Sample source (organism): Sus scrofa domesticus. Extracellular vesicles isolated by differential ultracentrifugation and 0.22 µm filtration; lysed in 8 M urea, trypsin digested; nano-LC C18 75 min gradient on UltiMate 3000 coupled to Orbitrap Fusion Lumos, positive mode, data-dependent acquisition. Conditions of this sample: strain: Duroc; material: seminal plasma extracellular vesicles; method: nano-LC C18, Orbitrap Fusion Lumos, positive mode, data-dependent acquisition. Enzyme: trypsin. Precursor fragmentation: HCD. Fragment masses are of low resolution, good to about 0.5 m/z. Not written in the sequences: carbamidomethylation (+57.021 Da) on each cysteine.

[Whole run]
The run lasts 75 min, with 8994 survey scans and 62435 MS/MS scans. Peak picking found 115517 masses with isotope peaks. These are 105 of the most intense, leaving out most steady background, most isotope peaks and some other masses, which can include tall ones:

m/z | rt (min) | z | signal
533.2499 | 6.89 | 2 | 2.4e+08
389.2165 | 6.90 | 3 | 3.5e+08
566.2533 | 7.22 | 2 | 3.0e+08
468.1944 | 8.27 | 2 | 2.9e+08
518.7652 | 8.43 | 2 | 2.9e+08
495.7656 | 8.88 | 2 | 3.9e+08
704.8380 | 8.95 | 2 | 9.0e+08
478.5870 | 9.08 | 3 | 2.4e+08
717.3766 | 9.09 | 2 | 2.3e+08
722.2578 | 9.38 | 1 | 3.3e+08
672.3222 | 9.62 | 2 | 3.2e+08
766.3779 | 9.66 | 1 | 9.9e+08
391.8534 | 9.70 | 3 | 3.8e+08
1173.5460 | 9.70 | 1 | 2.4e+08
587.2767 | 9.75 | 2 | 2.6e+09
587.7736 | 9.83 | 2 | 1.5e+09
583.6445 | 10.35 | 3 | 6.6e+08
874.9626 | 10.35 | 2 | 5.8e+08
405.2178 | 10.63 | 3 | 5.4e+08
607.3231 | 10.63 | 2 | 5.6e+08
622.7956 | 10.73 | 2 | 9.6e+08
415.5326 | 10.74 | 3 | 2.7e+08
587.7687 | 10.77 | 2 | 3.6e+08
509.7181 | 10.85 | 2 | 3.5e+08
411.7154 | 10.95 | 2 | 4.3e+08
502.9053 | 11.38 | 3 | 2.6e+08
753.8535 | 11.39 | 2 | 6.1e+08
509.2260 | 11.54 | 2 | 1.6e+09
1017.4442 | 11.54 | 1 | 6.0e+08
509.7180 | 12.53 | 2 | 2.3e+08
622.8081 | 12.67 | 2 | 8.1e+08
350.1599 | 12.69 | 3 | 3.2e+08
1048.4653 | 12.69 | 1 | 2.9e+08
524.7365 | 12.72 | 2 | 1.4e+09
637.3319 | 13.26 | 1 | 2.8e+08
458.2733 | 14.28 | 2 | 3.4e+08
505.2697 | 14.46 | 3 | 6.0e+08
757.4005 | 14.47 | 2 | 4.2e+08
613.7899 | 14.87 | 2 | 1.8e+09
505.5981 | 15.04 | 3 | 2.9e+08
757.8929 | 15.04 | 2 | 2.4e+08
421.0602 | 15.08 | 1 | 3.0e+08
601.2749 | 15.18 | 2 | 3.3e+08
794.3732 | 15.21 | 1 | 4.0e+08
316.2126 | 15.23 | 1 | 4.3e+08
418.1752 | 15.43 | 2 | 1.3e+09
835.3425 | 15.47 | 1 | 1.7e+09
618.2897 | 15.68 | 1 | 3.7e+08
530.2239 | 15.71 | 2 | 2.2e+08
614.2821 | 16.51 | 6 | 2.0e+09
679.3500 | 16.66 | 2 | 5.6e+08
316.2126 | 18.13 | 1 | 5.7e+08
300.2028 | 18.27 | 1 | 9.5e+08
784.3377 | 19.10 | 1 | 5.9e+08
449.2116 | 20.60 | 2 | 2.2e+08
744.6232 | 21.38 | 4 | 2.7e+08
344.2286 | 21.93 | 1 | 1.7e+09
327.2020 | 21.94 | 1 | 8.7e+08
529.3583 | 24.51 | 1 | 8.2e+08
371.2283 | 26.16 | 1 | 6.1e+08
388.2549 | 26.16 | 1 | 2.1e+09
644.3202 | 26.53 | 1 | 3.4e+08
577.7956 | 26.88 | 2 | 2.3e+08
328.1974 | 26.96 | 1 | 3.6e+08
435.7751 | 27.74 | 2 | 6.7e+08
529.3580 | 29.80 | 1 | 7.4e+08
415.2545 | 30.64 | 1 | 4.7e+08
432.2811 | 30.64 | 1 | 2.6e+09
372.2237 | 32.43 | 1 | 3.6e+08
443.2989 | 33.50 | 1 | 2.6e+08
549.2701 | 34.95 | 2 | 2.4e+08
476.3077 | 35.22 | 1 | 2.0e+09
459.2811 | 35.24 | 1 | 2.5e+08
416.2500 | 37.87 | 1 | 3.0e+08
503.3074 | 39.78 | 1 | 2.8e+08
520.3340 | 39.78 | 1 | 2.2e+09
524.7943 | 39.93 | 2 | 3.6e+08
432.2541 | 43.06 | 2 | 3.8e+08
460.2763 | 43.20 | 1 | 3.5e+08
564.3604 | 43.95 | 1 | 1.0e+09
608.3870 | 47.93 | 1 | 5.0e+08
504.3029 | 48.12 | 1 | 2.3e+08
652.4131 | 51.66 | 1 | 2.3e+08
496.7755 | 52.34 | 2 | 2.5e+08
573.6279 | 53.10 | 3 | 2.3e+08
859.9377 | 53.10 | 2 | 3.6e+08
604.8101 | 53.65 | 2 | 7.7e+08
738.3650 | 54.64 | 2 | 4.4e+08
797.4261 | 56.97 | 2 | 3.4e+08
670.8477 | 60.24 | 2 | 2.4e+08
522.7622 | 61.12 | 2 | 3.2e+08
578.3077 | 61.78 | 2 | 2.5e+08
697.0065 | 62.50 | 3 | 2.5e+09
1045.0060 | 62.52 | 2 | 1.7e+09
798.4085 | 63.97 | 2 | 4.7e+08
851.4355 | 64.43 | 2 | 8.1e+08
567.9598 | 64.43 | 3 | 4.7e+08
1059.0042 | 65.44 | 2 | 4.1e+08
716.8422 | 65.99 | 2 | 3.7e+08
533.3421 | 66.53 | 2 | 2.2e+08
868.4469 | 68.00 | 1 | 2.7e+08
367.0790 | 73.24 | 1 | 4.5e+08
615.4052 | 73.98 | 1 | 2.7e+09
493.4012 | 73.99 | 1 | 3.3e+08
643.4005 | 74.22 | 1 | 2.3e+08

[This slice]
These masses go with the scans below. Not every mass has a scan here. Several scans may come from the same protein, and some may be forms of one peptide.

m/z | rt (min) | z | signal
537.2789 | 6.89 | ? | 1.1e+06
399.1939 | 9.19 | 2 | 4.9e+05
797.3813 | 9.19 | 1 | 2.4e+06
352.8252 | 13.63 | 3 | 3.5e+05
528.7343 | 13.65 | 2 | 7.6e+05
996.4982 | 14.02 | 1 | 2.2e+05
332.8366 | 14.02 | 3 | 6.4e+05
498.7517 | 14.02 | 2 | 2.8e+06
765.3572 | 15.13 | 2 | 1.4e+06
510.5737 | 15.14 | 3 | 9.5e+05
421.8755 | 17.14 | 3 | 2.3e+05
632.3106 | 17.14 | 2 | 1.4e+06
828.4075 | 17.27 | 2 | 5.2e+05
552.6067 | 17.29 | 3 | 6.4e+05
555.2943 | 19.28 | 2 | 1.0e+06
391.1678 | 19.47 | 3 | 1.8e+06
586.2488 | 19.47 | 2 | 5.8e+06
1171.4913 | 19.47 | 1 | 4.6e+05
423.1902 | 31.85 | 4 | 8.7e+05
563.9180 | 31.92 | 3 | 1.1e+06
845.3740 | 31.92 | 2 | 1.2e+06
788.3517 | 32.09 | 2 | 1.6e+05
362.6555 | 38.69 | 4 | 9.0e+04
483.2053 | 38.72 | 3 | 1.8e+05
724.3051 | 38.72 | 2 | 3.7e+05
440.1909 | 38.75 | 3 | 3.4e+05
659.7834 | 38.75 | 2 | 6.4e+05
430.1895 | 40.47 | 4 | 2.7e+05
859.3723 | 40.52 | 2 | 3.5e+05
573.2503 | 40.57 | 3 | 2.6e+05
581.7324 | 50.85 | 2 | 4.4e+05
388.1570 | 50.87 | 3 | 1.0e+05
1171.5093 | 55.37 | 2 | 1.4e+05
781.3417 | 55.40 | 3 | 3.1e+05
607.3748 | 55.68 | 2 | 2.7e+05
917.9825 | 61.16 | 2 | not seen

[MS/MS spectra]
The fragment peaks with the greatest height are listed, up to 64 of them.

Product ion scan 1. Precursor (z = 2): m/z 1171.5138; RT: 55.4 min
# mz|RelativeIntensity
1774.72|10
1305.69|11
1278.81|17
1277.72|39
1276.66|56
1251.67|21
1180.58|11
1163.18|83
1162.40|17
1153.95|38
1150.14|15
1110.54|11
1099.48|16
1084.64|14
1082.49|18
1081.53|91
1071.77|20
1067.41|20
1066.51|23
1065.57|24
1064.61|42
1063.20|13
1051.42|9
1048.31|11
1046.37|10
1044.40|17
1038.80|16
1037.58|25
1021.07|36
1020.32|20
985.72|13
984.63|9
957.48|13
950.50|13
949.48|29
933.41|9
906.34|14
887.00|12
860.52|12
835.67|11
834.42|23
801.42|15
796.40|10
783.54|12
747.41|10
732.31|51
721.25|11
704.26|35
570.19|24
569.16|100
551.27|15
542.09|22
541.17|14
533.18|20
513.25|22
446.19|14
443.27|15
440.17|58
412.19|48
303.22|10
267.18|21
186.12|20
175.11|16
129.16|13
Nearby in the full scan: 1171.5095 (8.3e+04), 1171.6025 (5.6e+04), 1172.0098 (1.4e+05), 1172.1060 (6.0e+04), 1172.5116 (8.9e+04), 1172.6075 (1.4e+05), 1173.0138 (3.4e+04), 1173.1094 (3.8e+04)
Putative peptide: SGSAHEYSSCPDDDIFQSLAR
Confidence in the match: 90%
Identified fragments: 175.11 y1 | 446.19 y4 | 721.25 y6 | 834.42 y7 | 949.48 y8 | 1064.61 y9 | 1276.66 y11 | 1099.48 y19^2 | 303.22 b4 | 440.17 b5 | 569.16 b6 | 732.31 b7 | 906.34 b9 | 1084.64 b20^2 | 551.27 b6-18 | 801.42 b8-18 | 1048.31 b10-18 | 412.19 a5 | 541.17 a6 | 704.26 a7 or y6-17 | 1162.40 precursor-18^2 | 570.19 b6 M+1 | 950.50 y8 M+1 | 1065.57 y9 M+1 | 1277.72 y11 M+1

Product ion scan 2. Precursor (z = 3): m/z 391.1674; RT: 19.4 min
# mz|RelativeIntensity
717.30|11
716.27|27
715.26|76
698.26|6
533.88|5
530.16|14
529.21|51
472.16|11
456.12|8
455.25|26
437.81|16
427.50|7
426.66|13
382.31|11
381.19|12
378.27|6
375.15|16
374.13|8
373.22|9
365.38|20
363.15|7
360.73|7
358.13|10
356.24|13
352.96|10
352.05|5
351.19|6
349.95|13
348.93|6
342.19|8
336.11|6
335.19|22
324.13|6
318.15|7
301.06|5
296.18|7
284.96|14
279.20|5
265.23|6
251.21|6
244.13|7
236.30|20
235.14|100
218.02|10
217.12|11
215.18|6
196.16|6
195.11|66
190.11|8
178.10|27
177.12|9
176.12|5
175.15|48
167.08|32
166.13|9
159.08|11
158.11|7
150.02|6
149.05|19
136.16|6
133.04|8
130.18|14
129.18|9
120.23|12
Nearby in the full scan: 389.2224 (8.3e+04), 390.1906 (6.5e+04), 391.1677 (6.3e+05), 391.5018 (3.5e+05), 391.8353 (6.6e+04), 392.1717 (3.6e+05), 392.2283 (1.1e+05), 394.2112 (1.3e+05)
Putative peptide: DFGHWGHCR
Confidence in the match: 99%
Identified fragments: 175.15 y1 | 335.19 y2 | 472.16 y3 | 529.21 y4 | 265.23 y4^2 | 715.26 y5 | 358.13 y5^2 | 426.66 y6^2 | 284.96 y6^3 | 352.96 y8^3 | 158.11 y1-17 | 318.15 y2-17 | 235.14 a2 | 455.25 y7^2 or y3-17 | 120.23 imm(F) | 159.08 imm(W) | 530.16 y4 M+1 | 716.27 y5 M+1

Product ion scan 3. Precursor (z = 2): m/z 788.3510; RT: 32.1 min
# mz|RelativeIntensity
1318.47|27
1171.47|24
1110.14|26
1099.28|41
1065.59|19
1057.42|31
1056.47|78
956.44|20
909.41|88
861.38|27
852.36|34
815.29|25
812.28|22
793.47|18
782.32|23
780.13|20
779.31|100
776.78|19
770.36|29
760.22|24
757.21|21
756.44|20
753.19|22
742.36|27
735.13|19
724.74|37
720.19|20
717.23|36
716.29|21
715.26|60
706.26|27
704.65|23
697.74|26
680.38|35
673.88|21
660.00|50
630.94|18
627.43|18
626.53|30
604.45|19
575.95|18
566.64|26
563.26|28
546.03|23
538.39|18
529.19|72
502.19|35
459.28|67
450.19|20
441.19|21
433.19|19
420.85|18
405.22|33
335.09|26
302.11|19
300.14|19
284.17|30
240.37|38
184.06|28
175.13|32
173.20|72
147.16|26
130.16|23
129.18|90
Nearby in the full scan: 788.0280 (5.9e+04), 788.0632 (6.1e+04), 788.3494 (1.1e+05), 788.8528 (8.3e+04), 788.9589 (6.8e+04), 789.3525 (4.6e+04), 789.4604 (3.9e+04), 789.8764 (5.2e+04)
Compared with scan 2, the neutral mass is about 404.21 Da heavier. The peaks in common include scan 2's y1, y2, y4 and y5.
Putative peptide: EKFDFGHWGHCR
Confidence in the match: 99%
Identified fragments: 175.13 y1 | 335.09 y2 | 529.19 y4 | 715.26 y5 | 852.36 y6 | 909.41 y7 | 1056.47 y8 | 1171.47 y9 | 1318.47 y10 | 660.00 y10^2 | 405.22 b3 | 861.38 b7 | 502.19 b4-18 | 706.26 b6-18 | 779.31 precursor-18^2 | 716.29 y5 M+1 | 1057.42 y8 M+1

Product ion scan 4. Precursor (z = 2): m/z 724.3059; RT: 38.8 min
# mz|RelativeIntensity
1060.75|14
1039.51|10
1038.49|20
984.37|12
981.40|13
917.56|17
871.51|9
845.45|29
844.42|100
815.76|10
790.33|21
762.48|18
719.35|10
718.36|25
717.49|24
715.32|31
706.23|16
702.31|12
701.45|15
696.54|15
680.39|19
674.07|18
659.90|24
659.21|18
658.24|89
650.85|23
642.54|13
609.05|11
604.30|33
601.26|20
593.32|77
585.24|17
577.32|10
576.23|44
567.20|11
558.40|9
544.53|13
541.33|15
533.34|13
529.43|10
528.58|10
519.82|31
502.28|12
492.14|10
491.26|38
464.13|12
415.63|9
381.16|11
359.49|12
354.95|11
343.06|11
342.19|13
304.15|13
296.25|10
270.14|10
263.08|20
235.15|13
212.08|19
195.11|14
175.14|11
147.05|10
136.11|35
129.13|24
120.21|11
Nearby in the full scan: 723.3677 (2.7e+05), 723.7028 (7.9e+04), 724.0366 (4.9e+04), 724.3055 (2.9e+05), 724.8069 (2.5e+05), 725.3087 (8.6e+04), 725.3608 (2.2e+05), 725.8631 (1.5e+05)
Putative peptide: FDFGHWGHCRE
Confidence in the match: 99%
Identified fragments: 304.15 y2 | 464.13 y3 | 601.26 y4 | 658.24 y5 | 844.42 y6 | 981.40 y7 | 491.26 y7^2 | 1038.49 y8 | 519.82 y8^2 | 593.32 y9^2 | 263.08 b2 | 604.30 b5 | 790.33 b6 | 984.37 b8 | 235.15 a2 | 650.85 y10^2 or b10^2 | 715.32 precursor-18^2 | 659.21 y5 M+1 | 845.45 y6 M+1 | 1039.51 y8 M+1

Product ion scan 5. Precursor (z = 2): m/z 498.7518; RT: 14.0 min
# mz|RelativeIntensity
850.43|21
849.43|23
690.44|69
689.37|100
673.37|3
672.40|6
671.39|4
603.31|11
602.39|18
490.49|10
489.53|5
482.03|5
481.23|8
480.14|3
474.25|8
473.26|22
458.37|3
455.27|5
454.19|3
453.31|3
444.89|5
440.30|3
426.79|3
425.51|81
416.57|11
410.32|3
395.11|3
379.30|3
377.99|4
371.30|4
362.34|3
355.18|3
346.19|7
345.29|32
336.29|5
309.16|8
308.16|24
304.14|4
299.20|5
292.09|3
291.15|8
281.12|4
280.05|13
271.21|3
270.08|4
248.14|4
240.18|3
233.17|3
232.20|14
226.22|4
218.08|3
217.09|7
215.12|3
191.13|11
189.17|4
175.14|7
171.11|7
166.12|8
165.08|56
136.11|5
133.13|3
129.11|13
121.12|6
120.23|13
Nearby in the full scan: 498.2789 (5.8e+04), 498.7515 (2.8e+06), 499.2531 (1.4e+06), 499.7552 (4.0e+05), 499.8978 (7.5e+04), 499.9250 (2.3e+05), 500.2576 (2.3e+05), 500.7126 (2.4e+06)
Putative peptide: FCSEKLGR
Confidence in the match: 99%
Identified fragments: 175.14 y1 | 232.20 y2 | 345.29 y3 | 473.26 y4 | 602.39 y5 | 689.37 y6 | 849.43 y7 | 425.51 y7^2 | 308.16 b2 | 395.11 b3 | 215.12 y2-17 | 671.39 y6-18 | 672.40 y6-17 | 280.05 a2 | 474.25 y4 M+1

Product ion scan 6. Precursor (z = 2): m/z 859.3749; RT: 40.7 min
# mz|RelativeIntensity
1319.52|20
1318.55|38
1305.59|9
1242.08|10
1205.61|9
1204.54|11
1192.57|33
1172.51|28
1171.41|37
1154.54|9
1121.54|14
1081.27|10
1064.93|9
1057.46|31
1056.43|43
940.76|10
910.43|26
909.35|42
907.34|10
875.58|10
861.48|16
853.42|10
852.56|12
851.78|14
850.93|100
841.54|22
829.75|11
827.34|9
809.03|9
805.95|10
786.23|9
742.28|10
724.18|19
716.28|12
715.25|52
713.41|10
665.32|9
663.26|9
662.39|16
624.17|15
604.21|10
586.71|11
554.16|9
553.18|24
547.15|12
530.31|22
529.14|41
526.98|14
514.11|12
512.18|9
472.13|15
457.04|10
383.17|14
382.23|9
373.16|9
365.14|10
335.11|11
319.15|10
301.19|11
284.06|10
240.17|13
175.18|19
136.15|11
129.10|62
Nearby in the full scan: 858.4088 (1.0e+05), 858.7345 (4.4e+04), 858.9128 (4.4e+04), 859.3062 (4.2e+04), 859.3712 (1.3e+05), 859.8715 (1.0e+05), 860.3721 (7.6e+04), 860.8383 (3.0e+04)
Against scan 3, this peptide measures about 142.05 Da heavier. Shared peaks include that scan's y1, y2, y4, y5, y7, y8, y9 and y10. Moved by the same mass: scan 3's b3 to 547.15 (b4 here).
Putative peptide: [+27.9949]-NEKFDFGHWGHCR
Confidence in the match: 90%
Identified fragments: 175.18 y1 | 335.11 y2 | 472.13 y3 | 529.14 y4 | 715.25 y5 | 909.35 y7 | 1056.43 y8 | 1171.41 y9 | 1318.55 y10 | 547.15 b4 | 662.39 b5 | 512.18 y4-17 | 382.23 b3-18 | 383.17 b3-17 | 716.28 y5 M+1 | 910.43 y7 M+1 | 1057.46 y8 M+1 | 1172.51 y9 M+1 | 1319.52 y10 M+1

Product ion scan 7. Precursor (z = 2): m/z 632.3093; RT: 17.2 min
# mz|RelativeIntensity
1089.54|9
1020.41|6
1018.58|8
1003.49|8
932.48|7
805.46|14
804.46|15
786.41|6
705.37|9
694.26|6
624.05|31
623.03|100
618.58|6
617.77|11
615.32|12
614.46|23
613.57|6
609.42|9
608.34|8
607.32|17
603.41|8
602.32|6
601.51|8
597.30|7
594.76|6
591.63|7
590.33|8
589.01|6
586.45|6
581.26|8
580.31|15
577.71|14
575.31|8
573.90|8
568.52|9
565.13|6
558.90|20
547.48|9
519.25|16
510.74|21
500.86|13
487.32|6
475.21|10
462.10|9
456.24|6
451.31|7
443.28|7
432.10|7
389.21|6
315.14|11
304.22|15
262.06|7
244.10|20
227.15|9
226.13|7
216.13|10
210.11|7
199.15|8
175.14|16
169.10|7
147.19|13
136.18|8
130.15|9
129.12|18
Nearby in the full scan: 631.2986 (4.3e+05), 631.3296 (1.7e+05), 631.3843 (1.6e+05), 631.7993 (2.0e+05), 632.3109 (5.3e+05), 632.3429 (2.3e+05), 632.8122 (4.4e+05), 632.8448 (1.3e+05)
Putative peptide: NEAQVDFRER
Confidence in the match: 99%
Identified fragments: 175.14 y1 | 304.22 y2 | 607.32 y4 | 475.21 y7^2 | 1020.41 y8 | 510.74 y8^2 | 575.31 y9^2 | 244.10 b2 | 315.14 b3 | 1089.54 b9 | 590.33 y4-17 | 705.37 y5-17 | 1003.49 y8-17 | 226.13 b2-18 | 227.15 b2-17 | 786.41 b7-18 | 216.13 a2 | 804.46 b7 or y6-17 | 623.03 precursor-18^2 | 608.34 y4 M+1

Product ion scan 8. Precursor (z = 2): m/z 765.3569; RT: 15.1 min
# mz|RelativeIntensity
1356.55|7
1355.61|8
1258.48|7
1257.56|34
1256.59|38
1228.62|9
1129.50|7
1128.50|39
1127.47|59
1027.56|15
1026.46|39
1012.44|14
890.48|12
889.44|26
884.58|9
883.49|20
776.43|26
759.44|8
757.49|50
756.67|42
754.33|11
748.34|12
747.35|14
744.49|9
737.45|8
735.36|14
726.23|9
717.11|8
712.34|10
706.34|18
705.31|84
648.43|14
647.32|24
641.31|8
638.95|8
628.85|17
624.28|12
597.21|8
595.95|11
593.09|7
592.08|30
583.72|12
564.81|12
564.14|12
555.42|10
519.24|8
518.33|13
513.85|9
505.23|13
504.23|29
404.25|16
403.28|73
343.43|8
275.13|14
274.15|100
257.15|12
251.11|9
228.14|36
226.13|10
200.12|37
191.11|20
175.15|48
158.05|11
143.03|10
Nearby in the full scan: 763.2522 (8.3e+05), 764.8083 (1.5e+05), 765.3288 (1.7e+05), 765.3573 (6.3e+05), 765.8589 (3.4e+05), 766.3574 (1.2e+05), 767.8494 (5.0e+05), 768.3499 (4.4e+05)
Putative peptide: SMERHIEEDEVR
Confidence in the match: 99%
Identified fragments: 175.15 y1 | 274.15 y2 | 403.28 y3 | 518.33 y4 | 647.32 y5 | 776.43 y6 | 889.44 y7 | 1026.46 y8 | 513.85 y8^2 | 592.08 y9^2 | 504.23 b4 | 641.31 b5 | 754.33 b6 | 883.49 b7 | 1012.44 b8 | 1127.47 b9 | 1256.59 b10 | 628.85 b10^2 | 1355.61 b11 | 158.05 y1-17 | 257.15 y2-17 | 759.44 y6-17 | 624.28 b5-17 | 737.45 b6-17 | 191.11 a2 | 756.67 precursor-18^2 | 404.25 y3 M+1 | 505.23 b4 M+1 | 884.58 b7 M+1 | 890.48 y7 M+1 | 1027.56 y8 M+1 | 1128.50 b9 M+1 | 1257.56 b10 M+1 | 1356.55 b11 M+1

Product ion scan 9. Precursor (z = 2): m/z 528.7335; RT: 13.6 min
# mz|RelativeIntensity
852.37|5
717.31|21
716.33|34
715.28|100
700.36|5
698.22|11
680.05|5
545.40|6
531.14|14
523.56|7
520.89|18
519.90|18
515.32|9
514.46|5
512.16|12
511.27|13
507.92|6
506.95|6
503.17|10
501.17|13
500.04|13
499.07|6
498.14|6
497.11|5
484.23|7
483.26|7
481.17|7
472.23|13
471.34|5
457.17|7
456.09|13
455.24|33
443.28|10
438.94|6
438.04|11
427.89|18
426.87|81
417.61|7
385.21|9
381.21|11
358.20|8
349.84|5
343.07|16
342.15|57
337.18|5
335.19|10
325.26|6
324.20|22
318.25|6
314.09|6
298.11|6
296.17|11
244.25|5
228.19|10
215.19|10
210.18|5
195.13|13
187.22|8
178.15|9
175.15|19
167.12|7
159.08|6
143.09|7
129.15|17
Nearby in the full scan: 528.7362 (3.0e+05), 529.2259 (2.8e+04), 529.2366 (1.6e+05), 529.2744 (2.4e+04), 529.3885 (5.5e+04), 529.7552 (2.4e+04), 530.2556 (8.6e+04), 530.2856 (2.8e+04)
Compared with scan 2, this peptide measures about 115.03 Da lighter. Shared peaks include that scan's y1, y2, y3, y5, y5^2 and y6^2.
Putative peptide: FGHWGHCR
Confidence in the match: 99%
Identified fragments: 175.15 y1 | 335.19 y2 | 472.23 y3 | 715.28 y5 | 358.20 y5^2 | 852.37 y6 | 426.87 y6^2 | 455.24 y7^2 | 342.15 b3 | 318.25 y2-17 | 698.22 y5-17 | 187.22 b2-18 | 324.20 b3-18 | 314.09 a3 | 519.90 precursor-18^2 | 159.08 imm(W) | 716.33 y5 M+1

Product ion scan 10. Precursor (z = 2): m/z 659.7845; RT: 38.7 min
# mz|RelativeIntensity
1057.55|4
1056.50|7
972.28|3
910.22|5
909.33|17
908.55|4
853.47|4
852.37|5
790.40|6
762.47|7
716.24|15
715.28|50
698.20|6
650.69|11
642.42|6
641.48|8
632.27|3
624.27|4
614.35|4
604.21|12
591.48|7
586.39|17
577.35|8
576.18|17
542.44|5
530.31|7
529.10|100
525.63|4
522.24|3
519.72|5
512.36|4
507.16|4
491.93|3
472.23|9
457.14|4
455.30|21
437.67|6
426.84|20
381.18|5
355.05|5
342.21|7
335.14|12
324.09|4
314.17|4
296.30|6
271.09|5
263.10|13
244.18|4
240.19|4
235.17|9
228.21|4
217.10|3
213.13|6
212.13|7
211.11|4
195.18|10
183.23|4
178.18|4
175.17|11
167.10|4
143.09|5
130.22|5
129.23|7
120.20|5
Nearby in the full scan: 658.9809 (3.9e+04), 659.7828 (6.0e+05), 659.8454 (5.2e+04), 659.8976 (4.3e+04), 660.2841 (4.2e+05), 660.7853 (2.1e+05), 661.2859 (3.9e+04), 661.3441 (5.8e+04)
Relative to scan 4, the neutral mass is about 129.04 Da lighter. Recurring here: that scan's b2, b5 and b6. Moved by the same mass: that scan's y2 to 175.17 (y1 here), y3 to 335.14 (y2 here), y4 to 472.23 (y3 here), y5 to 529.10 (y4 here), y6 to 715.28 (y5 here).
Putative peptide: FDFGHWGHCR
Confidence in the match: 99%
Identified fragments: 175.17 y1 | 335.14 y2 | 472.23 y3 | 529.10 y4 | 715.28 y5 | 852.37 y6 | 426.84 y6^2 | 909.33 y7 | 455.30 y7^2 | 1056.50 y8 | 586.39 y9^2 | 263.10 b2 | 604.21 b5 | 790.40 b6 | 698.20 y5-17 | 235.17 a2 | 576.18 a5 | 650.69 precursor-18^2 | 716.24 y5 M+1 | 910.22 y7 M+1 | 1057.55 y8 M+1

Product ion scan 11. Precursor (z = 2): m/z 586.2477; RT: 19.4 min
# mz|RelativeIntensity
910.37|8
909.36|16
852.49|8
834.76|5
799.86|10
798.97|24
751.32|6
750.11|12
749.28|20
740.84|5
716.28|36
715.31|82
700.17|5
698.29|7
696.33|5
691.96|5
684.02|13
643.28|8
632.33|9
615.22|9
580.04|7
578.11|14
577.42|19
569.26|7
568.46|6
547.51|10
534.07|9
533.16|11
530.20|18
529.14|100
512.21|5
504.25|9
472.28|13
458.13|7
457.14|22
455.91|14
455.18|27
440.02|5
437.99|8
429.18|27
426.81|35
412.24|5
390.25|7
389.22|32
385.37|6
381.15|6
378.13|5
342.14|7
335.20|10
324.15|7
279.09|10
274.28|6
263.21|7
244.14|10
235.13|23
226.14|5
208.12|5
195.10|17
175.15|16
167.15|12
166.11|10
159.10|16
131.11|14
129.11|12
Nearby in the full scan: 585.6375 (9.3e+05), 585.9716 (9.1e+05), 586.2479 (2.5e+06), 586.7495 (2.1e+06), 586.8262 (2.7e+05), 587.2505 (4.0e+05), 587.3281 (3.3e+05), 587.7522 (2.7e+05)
Same neutral mass as scan 2, in a different charge state and at about the same time. The peaks in common include that scan's y1, y2, y3, y4, y5 and y6^2.
Putative peptide: DFGHWGHCR
Confidence in the match: 99%
Identified fragments: 175.15 y1 | 335.20 y2 | 472.28 y3 | 529.14 y4 | 715.31 y5 | 852.49 y6 | 426.81 y6^2 | 909.36 y7 | 263.21 b2 | 457.14 b4 | 643.28 b5 | 700.17 b6 | 512.21 y4-17 | 698.29 y5-17 | 235.13 a2 | 429.18 a4 | 615.22 a5 | 455.18 y3-17 or y7^2 | 577.42 precursor-18^2 | 159.10 imm(W) | 458.13 b4 M+1 | 530.20 y4 M+1 | 716.28 y5 M+1 | 910.37 y7 M+1

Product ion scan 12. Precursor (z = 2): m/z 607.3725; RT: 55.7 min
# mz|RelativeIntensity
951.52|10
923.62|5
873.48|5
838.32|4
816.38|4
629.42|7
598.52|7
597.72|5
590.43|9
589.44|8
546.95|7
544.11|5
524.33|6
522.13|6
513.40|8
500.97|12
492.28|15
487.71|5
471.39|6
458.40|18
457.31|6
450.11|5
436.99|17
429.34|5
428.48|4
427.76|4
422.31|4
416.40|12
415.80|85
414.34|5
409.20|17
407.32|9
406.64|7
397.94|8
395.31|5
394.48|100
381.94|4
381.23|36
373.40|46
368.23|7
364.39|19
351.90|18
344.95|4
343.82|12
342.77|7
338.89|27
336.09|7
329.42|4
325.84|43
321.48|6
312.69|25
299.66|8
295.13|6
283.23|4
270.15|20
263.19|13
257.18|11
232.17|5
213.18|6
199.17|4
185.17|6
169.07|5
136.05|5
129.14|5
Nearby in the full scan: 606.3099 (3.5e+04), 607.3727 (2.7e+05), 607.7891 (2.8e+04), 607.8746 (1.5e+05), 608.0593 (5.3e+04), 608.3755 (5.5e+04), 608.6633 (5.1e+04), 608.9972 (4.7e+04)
Putative peptide: unknown

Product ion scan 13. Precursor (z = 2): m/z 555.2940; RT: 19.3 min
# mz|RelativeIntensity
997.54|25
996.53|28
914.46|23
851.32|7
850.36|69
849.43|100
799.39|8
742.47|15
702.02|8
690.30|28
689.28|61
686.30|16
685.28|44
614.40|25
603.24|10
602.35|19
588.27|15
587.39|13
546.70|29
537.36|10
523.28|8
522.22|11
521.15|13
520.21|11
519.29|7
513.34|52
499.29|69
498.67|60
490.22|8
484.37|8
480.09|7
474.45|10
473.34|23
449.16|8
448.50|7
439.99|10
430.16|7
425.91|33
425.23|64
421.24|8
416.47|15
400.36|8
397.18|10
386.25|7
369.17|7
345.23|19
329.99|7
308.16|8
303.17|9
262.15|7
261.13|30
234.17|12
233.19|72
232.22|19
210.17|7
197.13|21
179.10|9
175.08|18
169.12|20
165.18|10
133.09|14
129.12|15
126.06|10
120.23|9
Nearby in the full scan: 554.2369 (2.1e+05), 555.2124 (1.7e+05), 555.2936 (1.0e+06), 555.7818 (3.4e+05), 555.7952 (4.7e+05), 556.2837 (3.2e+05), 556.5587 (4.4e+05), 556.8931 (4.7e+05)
Relative to scan 5, the neutral mass is about 113.08 Da heavier. Recurring here: scan 5's y1, y2, y3, y4, y5, y6, y7 and y7^2. Moved by the same mass: that scan's b2 to 421.24 (b3 here).
Putative peptide: IFCSEKLGR
Confidence in the match: 99%
Identified fragments: 175.08 y1 | 232.22 y2 | 345.23 y3 | 473.34 y4 | 602.35 y5 | 689.28 y6 | 849.43 y7 | 425.23 y7^2 | 996.53 y8 | 498.67 y8^2 | 261.13 b2 | 421.24 b3 | 490.22 b4-18 | 233.19 a2 | 120.23 imm(F) | 474.45 y4 M+1 | 603.24 y5 M+1 | 690.30 y6 M+1 | 850.36 y7 M+1

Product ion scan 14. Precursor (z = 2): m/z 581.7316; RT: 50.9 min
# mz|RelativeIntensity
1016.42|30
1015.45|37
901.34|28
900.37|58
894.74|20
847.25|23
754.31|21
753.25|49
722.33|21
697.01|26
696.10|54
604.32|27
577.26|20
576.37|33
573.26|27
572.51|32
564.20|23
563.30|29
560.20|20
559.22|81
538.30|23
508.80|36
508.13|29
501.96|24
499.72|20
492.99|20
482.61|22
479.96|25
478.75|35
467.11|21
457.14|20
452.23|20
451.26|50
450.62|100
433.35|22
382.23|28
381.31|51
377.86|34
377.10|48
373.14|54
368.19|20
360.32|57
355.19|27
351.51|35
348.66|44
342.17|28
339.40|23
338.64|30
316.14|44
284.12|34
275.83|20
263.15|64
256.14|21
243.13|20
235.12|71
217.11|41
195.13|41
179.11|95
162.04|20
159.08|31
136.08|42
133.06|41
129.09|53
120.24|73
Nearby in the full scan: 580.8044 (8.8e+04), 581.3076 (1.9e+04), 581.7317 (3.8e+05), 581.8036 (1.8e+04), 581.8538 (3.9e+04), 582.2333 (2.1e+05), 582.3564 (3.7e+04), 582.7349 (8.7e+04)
Compared with scan 10, this peptide measures about 156.11 Da lighter. Recurring here: that scan's b2 and b5. Shifted by that mass: scan 10's y2 to 179.11 (y1 here), y3 to 316.14 (y2 here), y4 to 373.14 (y3 here), y5 to 559.22 (y4 here), y6 to 696.10 (y5 here).
Putative peptide: FDFGHWGHC
Confidence in the match: 99%
Identified fragments: 179.11 y1 | 316.14 y2 | 373.14 y3 | 559.22 y4 | 696.10 y5 | 348.66 y5^2 | 753.25 y6 | 377.10 y6^2 | 900.37 y7 | 450.62 y7^2 | 1015.45 y8 | 508.13 y8^2 | 263.15 b2 | 467.11 b4 | 604.32 b5 | 847.25 b7 | 162.04 y1-17 | 355.19 y3-18 | 235.12 a2 | 572.51 precursor-18^2 | 159.08 imm(W) | 560.20 y4 M+1 | 697.01 y5 M+1 | 754.31 y6 M+1 | 901.34 y7 M+1 | 1016.42 y8 M+1

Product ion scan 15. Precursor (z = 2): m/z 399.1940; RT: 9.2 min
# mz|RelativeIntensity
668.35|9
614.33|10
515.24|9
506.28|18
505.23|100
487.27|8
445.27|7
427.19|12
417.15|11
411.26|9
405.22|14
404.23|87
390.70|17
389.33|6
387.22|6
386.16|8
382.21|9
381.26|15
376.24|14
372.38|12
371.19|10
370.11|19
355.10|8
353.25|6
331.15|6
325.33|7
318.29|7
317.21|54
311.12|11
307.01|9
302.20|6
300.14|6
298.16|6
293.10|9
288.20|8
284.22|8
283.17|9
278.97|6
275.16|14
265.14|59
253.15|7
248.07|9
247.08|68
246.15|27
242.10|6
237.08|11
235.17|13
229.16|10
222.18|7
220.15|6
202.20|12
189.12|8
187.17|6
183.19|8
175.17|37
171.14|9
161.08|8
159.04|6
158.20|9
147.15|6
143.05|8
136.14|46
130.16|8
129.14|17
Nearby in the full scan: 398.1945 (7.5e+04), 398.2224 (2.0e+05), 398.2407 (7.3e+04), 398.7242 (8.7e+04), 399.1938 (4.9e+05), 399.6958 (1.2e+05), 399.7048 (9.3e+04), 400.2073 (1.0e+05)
Putative peptide: EYTSAAR
Confidence in the match: 95%
Identified fragments: 175.17 y1 | 246.15 y2 | 317.21 y3 | 404.23 y4 | 505.23 y5 | 253.15 y5^2 | 668.35 y6 | 293.10 b2 | 229.16 y2-17 | 300.14 y3-17 | 487.27 y5-18 | 275.16 b2-18 | 376.24 b3-18 | 265.14 a2 | 136.14 imm(Y) | 405.22 y4 M+1 | 506.28 y5 M+1

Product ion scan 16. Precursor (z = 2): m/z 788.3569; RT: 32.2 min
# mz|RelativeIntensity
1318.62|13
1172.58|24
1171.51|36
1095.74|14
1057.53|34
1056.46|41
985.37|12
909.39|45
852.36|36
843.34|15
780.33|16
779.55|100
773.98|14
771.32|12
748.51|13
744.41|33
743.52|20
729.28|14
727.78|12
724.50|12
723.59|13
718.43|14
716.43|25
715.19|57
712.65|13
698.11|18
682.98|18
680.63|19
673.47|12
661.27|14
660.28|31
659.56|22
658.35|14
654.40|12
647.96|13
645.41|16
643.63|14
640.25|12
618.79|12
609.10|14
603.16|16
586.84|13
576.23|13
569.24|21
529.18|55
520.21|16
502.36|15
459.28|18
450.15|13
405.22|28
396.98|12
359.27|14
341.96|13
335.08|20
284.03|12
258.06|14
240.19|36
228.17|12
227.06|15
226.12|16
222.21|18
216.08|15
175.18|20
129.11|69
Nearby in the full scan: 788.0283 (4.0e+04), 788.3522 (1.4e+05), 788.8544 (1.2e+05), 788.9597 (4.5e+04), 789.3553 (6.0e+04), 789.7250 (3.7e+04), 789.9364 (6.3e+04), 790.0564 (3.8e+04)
The same precursor as scan 3 and at about the same time. The peaks in common include scan 3's y2, y4, y5, y6, y7, y8, y9 and y10.
Putative peptide: EKFDFGHWGHCR
Confidence in the match: 90%
Identified fragments: 175.18 y1 | 335.08 y2 | 529.18 y4 | 715.19 y5 | 852.36 y6 | 909.39 y7 | 1056.46 y8 | 1171.51 y9 | 1318.62 y10 | 258.06 b2 | 405.22 b3 | 520.21 b4 | 240.19 b2-18 | 843.34 b7-18 | 779.55 precursor-18^2 | 1057.53 y8 M+1 | 1172.58 y9 M+1

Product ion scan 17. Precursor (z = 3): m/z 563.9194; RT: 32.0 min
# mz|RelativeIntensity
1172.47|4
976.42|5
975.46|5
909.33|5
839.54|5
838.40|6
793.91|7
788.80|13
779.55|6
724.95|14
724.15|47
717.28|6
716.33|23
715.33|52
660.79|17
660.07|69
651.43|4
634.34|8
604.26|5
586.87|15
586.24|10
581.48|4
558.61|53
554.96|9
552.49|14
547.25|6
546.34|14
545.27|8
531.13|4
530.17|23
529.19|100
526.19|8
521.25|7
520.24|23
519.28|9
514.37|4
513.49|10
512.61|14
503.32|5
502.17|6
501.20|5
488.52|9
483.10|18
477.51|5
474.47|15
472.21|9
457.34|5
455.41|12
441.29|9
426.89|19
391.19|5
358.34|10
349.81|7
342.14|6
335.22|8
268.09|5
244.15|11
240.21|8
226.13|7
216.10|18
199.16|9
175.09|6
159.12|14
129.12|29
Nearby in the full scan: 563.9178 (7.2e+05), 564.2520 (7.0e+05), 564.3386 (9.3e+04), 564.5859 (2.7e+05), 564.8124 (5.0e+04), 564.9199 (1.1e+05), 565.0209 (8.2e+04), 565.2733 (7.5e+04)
Relative to scan 6, the neutral mass is about 28.00 Da lighter. The peaks in common include scan 6's y1, y2, y3, y4, y5 and y7. Shifted by that mass: that scan's b4 to 519.28, b5 to 634.34.
Putative peptide: NEKFDFGHWGHCR
Confidence in the match: 99%
Identified fragments: 175.09 y1 | 335.22 y2 | 472.21 y3 | 529.19 y4 | 715.33 y5 | 358.34 y5^2 | 426.89 y6^2 | 909.33 y7 | 455.41 y7^2 | 586.24 y9^2 | 660.07 y10^2 | 724.15 y11^2 | 483.10 y11^3 | 788.80 y12^2 | 244.15 b2 | 519.28 b4 | 634.34 b5 | 838.40 b7 | 975.46 b8 | 488.52 b8^2 | 581.48 b9^2 | 779.55 y12-18^2 | 226.13 b2-18 | 501.20 b4-18 | 502.17 b4-17 | 216.10 a2 | 159.12 imm(W) | 530.17 y4 M+1 | 716.33 y5 M+1

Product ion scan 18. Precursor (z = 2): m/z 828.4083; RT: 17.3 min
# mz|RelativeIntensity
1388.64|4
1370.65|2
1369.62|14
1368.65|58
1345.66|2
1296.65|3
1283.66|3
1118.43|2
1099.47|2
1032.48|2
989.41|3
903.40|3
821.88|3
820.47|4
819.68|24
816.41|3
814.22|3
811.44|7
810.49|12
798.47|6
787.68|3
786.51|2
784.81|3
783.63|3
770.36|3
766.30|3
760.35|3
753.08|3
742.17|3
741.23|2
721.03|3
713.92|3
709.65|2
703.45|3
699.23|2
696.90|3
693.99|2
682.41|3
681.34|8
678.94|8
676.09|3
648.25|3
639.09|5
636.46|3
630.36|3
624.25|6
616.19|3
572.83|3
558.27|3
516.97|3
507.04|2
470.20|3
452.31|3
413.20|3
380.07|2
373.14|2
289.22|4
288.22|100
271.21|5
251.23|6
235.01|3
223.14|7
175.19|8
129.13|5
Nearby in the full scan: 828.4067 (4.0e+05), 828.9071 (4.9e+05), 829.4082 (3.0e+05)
Putative peptide: HIEEDEVRSSADLR
Confidence in the match: 99%
Identified fragments: 175.19 y1 | 288.22 y2 | 648.25 y6 | 452.31 y8^2 | 1032.48 y9 | 516.97 y9^2 | 703.45 y12^2 | 251.23 b2 | 624.25 b5 | 1368.65 b12 | 271.21 y2-17 | 630.36 y6-18 | 786.51 y7-18 | 1388.64 y12-17 | 223.14 a2 | 819.68 precursor-18^2 | 1369.62 b12 M+1

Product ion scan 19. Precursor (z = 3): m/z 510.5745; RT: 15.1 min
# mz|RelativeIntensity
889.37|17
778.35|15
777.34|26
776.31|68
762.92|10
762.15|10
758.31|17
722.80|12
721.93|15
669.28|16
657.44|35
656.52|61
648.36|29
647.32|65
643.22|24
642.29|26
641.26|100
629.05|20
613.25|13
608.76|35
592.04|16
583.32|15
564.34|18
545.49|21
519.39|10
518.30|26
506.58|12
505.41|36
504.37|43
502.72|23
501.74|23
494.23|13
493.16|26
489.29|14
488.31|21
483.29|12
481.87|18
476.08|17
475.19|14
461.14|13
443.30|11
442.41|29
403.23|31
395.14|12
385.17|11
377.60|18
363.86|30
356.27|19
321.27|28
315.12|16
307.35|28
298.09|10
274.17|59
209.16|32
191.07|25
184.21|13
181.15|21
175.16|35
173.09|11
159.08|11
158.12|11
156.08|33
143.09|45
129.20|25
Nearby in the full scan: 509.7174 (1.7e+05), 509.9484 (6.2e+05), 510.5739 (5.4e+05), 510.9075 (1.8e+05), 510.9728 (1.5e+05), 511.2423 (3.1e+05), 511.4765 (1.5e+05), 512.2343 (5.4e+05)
The same neutral mass as scan 8, in a different charge state and at about the same time. The peaks in common include that scan's y1, y2, y3, y4, y5, y6, y7 and y9^2.
Putative peptide: SMERHIEEDEVR
Confidence in the match: 99%
Identified fragments: 175.16 y1 | 274.17 y2 | 403.23 y3 | 518.30 y4 | 647.32 y5 | 776.31 y6 | 889.37 y7 | 592.04 y9^2 | 656.52 y10^2 | 721.93 y11^2 | 504.37 b4 | 641.26 b5 | 321.27 b5^2 | 377.60 b6^2 | 442.41 b7^2 | 564.34 b9^2 | 629.05 b10^2 | 158.12 y1-17 | 191.07 a2 | 613.25 a5 | 519.39 y4 M+1 | 642.29 b5 M+1 | 648.36 y5 M+1 | 777.34 y6 M+1

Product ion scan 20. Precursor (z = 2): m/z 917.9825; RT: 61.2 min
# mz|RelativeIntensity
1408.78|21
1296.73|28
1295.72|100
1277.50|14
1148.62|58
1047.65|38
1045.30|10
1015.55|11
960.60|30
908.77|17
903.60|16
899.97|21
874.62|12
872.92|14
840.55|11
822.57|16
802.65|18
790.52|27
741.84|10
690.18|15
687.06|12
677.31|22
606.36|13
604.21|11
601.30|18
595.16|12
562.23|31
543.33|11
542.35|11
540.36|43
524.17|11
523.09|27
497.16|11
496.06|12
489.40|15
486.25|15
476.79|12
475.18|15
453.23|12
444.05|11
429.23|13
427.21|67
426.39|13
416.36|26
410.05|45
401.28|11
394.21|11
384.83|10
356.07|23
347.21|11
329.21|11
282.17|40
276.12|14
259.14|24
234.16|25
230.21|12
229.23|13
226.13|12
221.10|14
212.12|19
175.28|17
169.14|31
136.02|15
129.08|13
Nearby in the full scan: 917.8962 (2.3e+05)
Putative peptide: SGNPAIFTSGIIDSQISK
Confidence in the match: 99%
Identified fragments: 234.16 y2 | 347.21 y3 | 475.18 y4 | 562.23 y5 | 677.31 y6 | 790.52 y7 | 903.60 y8 | 960.60 y9 | 1047.65 y10 | 1148.62 y11 | 1295.72 y12 | 1408.78 y13 | 874.62 y17^2 | 259.14 b3 | 356.07 b4 | 427.21 b5 | 540.36 b6 | 129.08 y1-18 | 329.21 y3-18 | 1296.73 y12 M+1

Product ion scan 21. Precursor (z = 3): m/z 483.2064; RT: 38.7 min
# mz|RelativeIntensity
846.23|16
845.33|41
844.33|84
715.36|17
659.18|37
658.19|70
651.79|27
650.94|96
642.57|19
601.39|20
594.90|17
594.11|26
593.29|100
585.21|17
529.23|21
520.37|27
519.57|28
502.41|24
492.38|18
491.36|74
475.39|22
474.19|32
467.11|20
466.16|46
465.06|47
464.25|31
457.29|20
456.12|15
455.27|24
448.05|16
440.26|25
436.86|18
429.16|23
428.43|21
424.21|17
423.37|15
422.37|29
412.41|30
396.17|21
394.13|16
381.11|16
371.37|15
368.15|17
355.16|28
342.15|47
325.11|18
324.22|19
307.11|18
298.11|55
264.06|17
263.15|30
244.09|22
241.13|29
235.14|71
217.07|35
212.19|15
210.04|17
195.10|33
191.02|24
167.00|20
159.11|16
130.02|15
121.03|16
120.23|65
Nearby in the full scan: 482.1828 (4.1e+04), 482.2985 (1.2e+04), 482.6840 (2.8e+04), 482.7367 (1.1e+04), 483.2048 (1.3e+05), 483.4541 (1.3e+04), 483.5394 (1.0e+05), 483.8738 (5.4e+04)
The same neutral mass as scan 4, in a different charge state and at about the same time. The peaks in common include scan 4's b2, y3, y4, y5, y6, y7^2 and y9^2.
Putative peptide: FDFGHWGHCRE
Confidence in the match: 99%
Identified fragments: 464.25 y3 | 601.39 y4 | 658.19 y5 | 844.33 y6 | 491.36 y7^2 | 593.29 y9^2 | 263.15 b2 | 424.21 b7^2 | 130.02 y1-18 | 235.14 a2 | 396.17 b6^2 or y9^3 | 650.94 y10^2 or b10^2 | 120.23 imm(F) | 159.11 imm(W) | 659.18 y5 M+1 | 845.33 y6 M+1

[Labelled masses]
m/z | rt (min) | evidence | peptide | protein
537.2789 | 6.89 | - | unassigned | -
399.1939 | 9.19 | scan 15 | EYTSAAR | Sperm-associated acrosin inhibitor (P26461)
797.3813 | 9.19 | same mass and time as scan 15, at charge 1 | EYTSAAR | Sperm-associated acrosin inhibitor (P26461)
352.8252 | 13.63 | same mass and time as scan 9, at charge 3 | FGHWGHCR | Sperm-associated acrosin inhibitor (P26461)
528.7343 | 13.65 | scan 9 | FGHWGHCR | Sperm-associated acrosin inhibitor (P26461)
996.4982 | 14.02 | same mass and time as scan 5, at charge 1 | FCSEKLGR | Sperm-associated acrosin inhibitor (P26461)
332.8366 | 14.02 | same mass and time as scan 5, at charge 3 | FCSEKLGR | Sperm-associated acrosin inhibitor (P26461)
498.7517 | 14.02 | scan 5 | FCSEKLGR | Sperm-associated acrosin inhibitor (P26461)
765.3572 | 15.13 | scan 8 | SMERHIEEDEVR | STX3
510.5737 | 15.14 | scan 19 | SMERHIEEDEVR | STX3
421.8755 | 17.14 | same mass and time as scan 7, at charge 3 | NEAQVDFRER | STX3
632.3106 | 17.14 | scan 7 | NEAQVDFRER | STX3
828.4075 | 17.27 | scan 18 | HIEEDEVRSSADLR | STX3
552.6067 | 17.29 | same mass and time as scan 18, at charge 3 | HIEEDEVRSSADLR | STX3
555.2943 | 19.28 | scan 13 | IFCSEKLGR | Sperm-associated acrosin inhibitor (P26461)
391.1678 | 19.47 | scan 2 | DFGHWGHCR | Sperm-associated acrosin inhibitor (P26461)
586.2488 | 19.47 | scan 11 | DFGHWGHCR | Sperm-associated acrosin inhibitor (P26461)
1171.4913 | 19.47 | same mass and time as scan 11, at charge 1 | DFGHWGHCR | Sperm-associated acrosin inhibitor (P26461)
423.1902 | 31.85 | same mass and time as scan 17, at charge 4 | NEKFDFGHWGHCR | Sperm-associated acrosin inhibitor (P26461)
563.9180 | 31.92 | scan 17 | NEKFDFGHWGHCR | Sperm-associated acrosin inhibitor (P26461)
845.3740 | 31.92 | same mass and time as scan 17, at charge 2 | NEKFDFGHWGHCR | Sperm-associated acrosin inhibitor (P26461)
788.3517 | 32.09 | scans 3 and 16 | EKFDFGHWGHCR | Sperm-associated acrosin inhibitor (P26461)
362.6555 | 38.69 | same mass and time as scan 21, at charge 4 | FDFGHWGHCRE | Sperm-associated acrosin inhibitor (P26461)
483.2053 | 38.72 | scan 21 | FDFGHWGHCRE | Sperm-associated acrosin inhibitor (P26461)
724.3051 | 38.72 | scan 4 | FDFGHWGHCRE | Sperm-associated acrosin inhibitor (P26461)
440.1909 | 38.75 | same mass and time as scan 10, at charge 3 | FDFGHWGHCR | Sperm-associated acrosin inhibitor (P26461)
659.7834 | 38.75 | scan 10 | FDFGHWGHCR | Sperm-associated acrosin inhibitor (P26461)
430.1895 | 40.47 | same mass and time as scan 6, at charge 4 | [+27.9949]-NEKFDFGHWGHCR | Sperm-associated acrosin inhibitor (P26461)
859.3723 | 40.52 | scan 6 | [+27.9949]-NEKFDFGHWGHCR | Sperm-associated acrosin inhibitor (P26461)
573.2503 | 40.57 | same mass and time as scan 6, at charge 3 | [+27.9949]-NEKFDFGHWGHCR | Sperm-associated acrosin inhibitor (P26461)
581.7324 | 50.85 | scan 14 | FDFGHWGHC | Sperm-associated acrosin inhibitor (P26461)
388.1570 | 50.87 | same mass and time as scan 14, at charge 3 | FDFGHWGHC | Sperm-associated acrosin inhibitor (P26461)
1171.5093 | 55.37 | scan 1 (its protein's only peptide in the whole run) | SGSAHEYSSCPDDDIFQSLAR | CPE (rests on one peptide)
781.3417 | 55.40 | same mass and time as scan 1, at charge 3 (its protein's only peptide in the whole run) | SGSAHEYSSCPDDDIFQSLAR | CPE (rests on one peptide)
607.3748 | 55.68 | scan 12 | unassigned | -
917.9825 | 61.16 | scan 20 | SGNPAIFTSGIIDSQISK | STX3

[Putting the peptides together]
- Scans 2, 3, 4, 5, 6, 9, 10, 11, 13, 14, 15, 16, 17 and 21: 10 peptides of Sperm-associated acrosin inhibitor (P26461). These scans cover residues 68-96 of its 97 residues.
- Scans 7, 8, 18, 19 and 20: 4 peptides of Syntaxin-3 (STX3, A0A8D0RXP2). These scans cover residues 97-114, 135-144 and 171-188 of its 384 residues.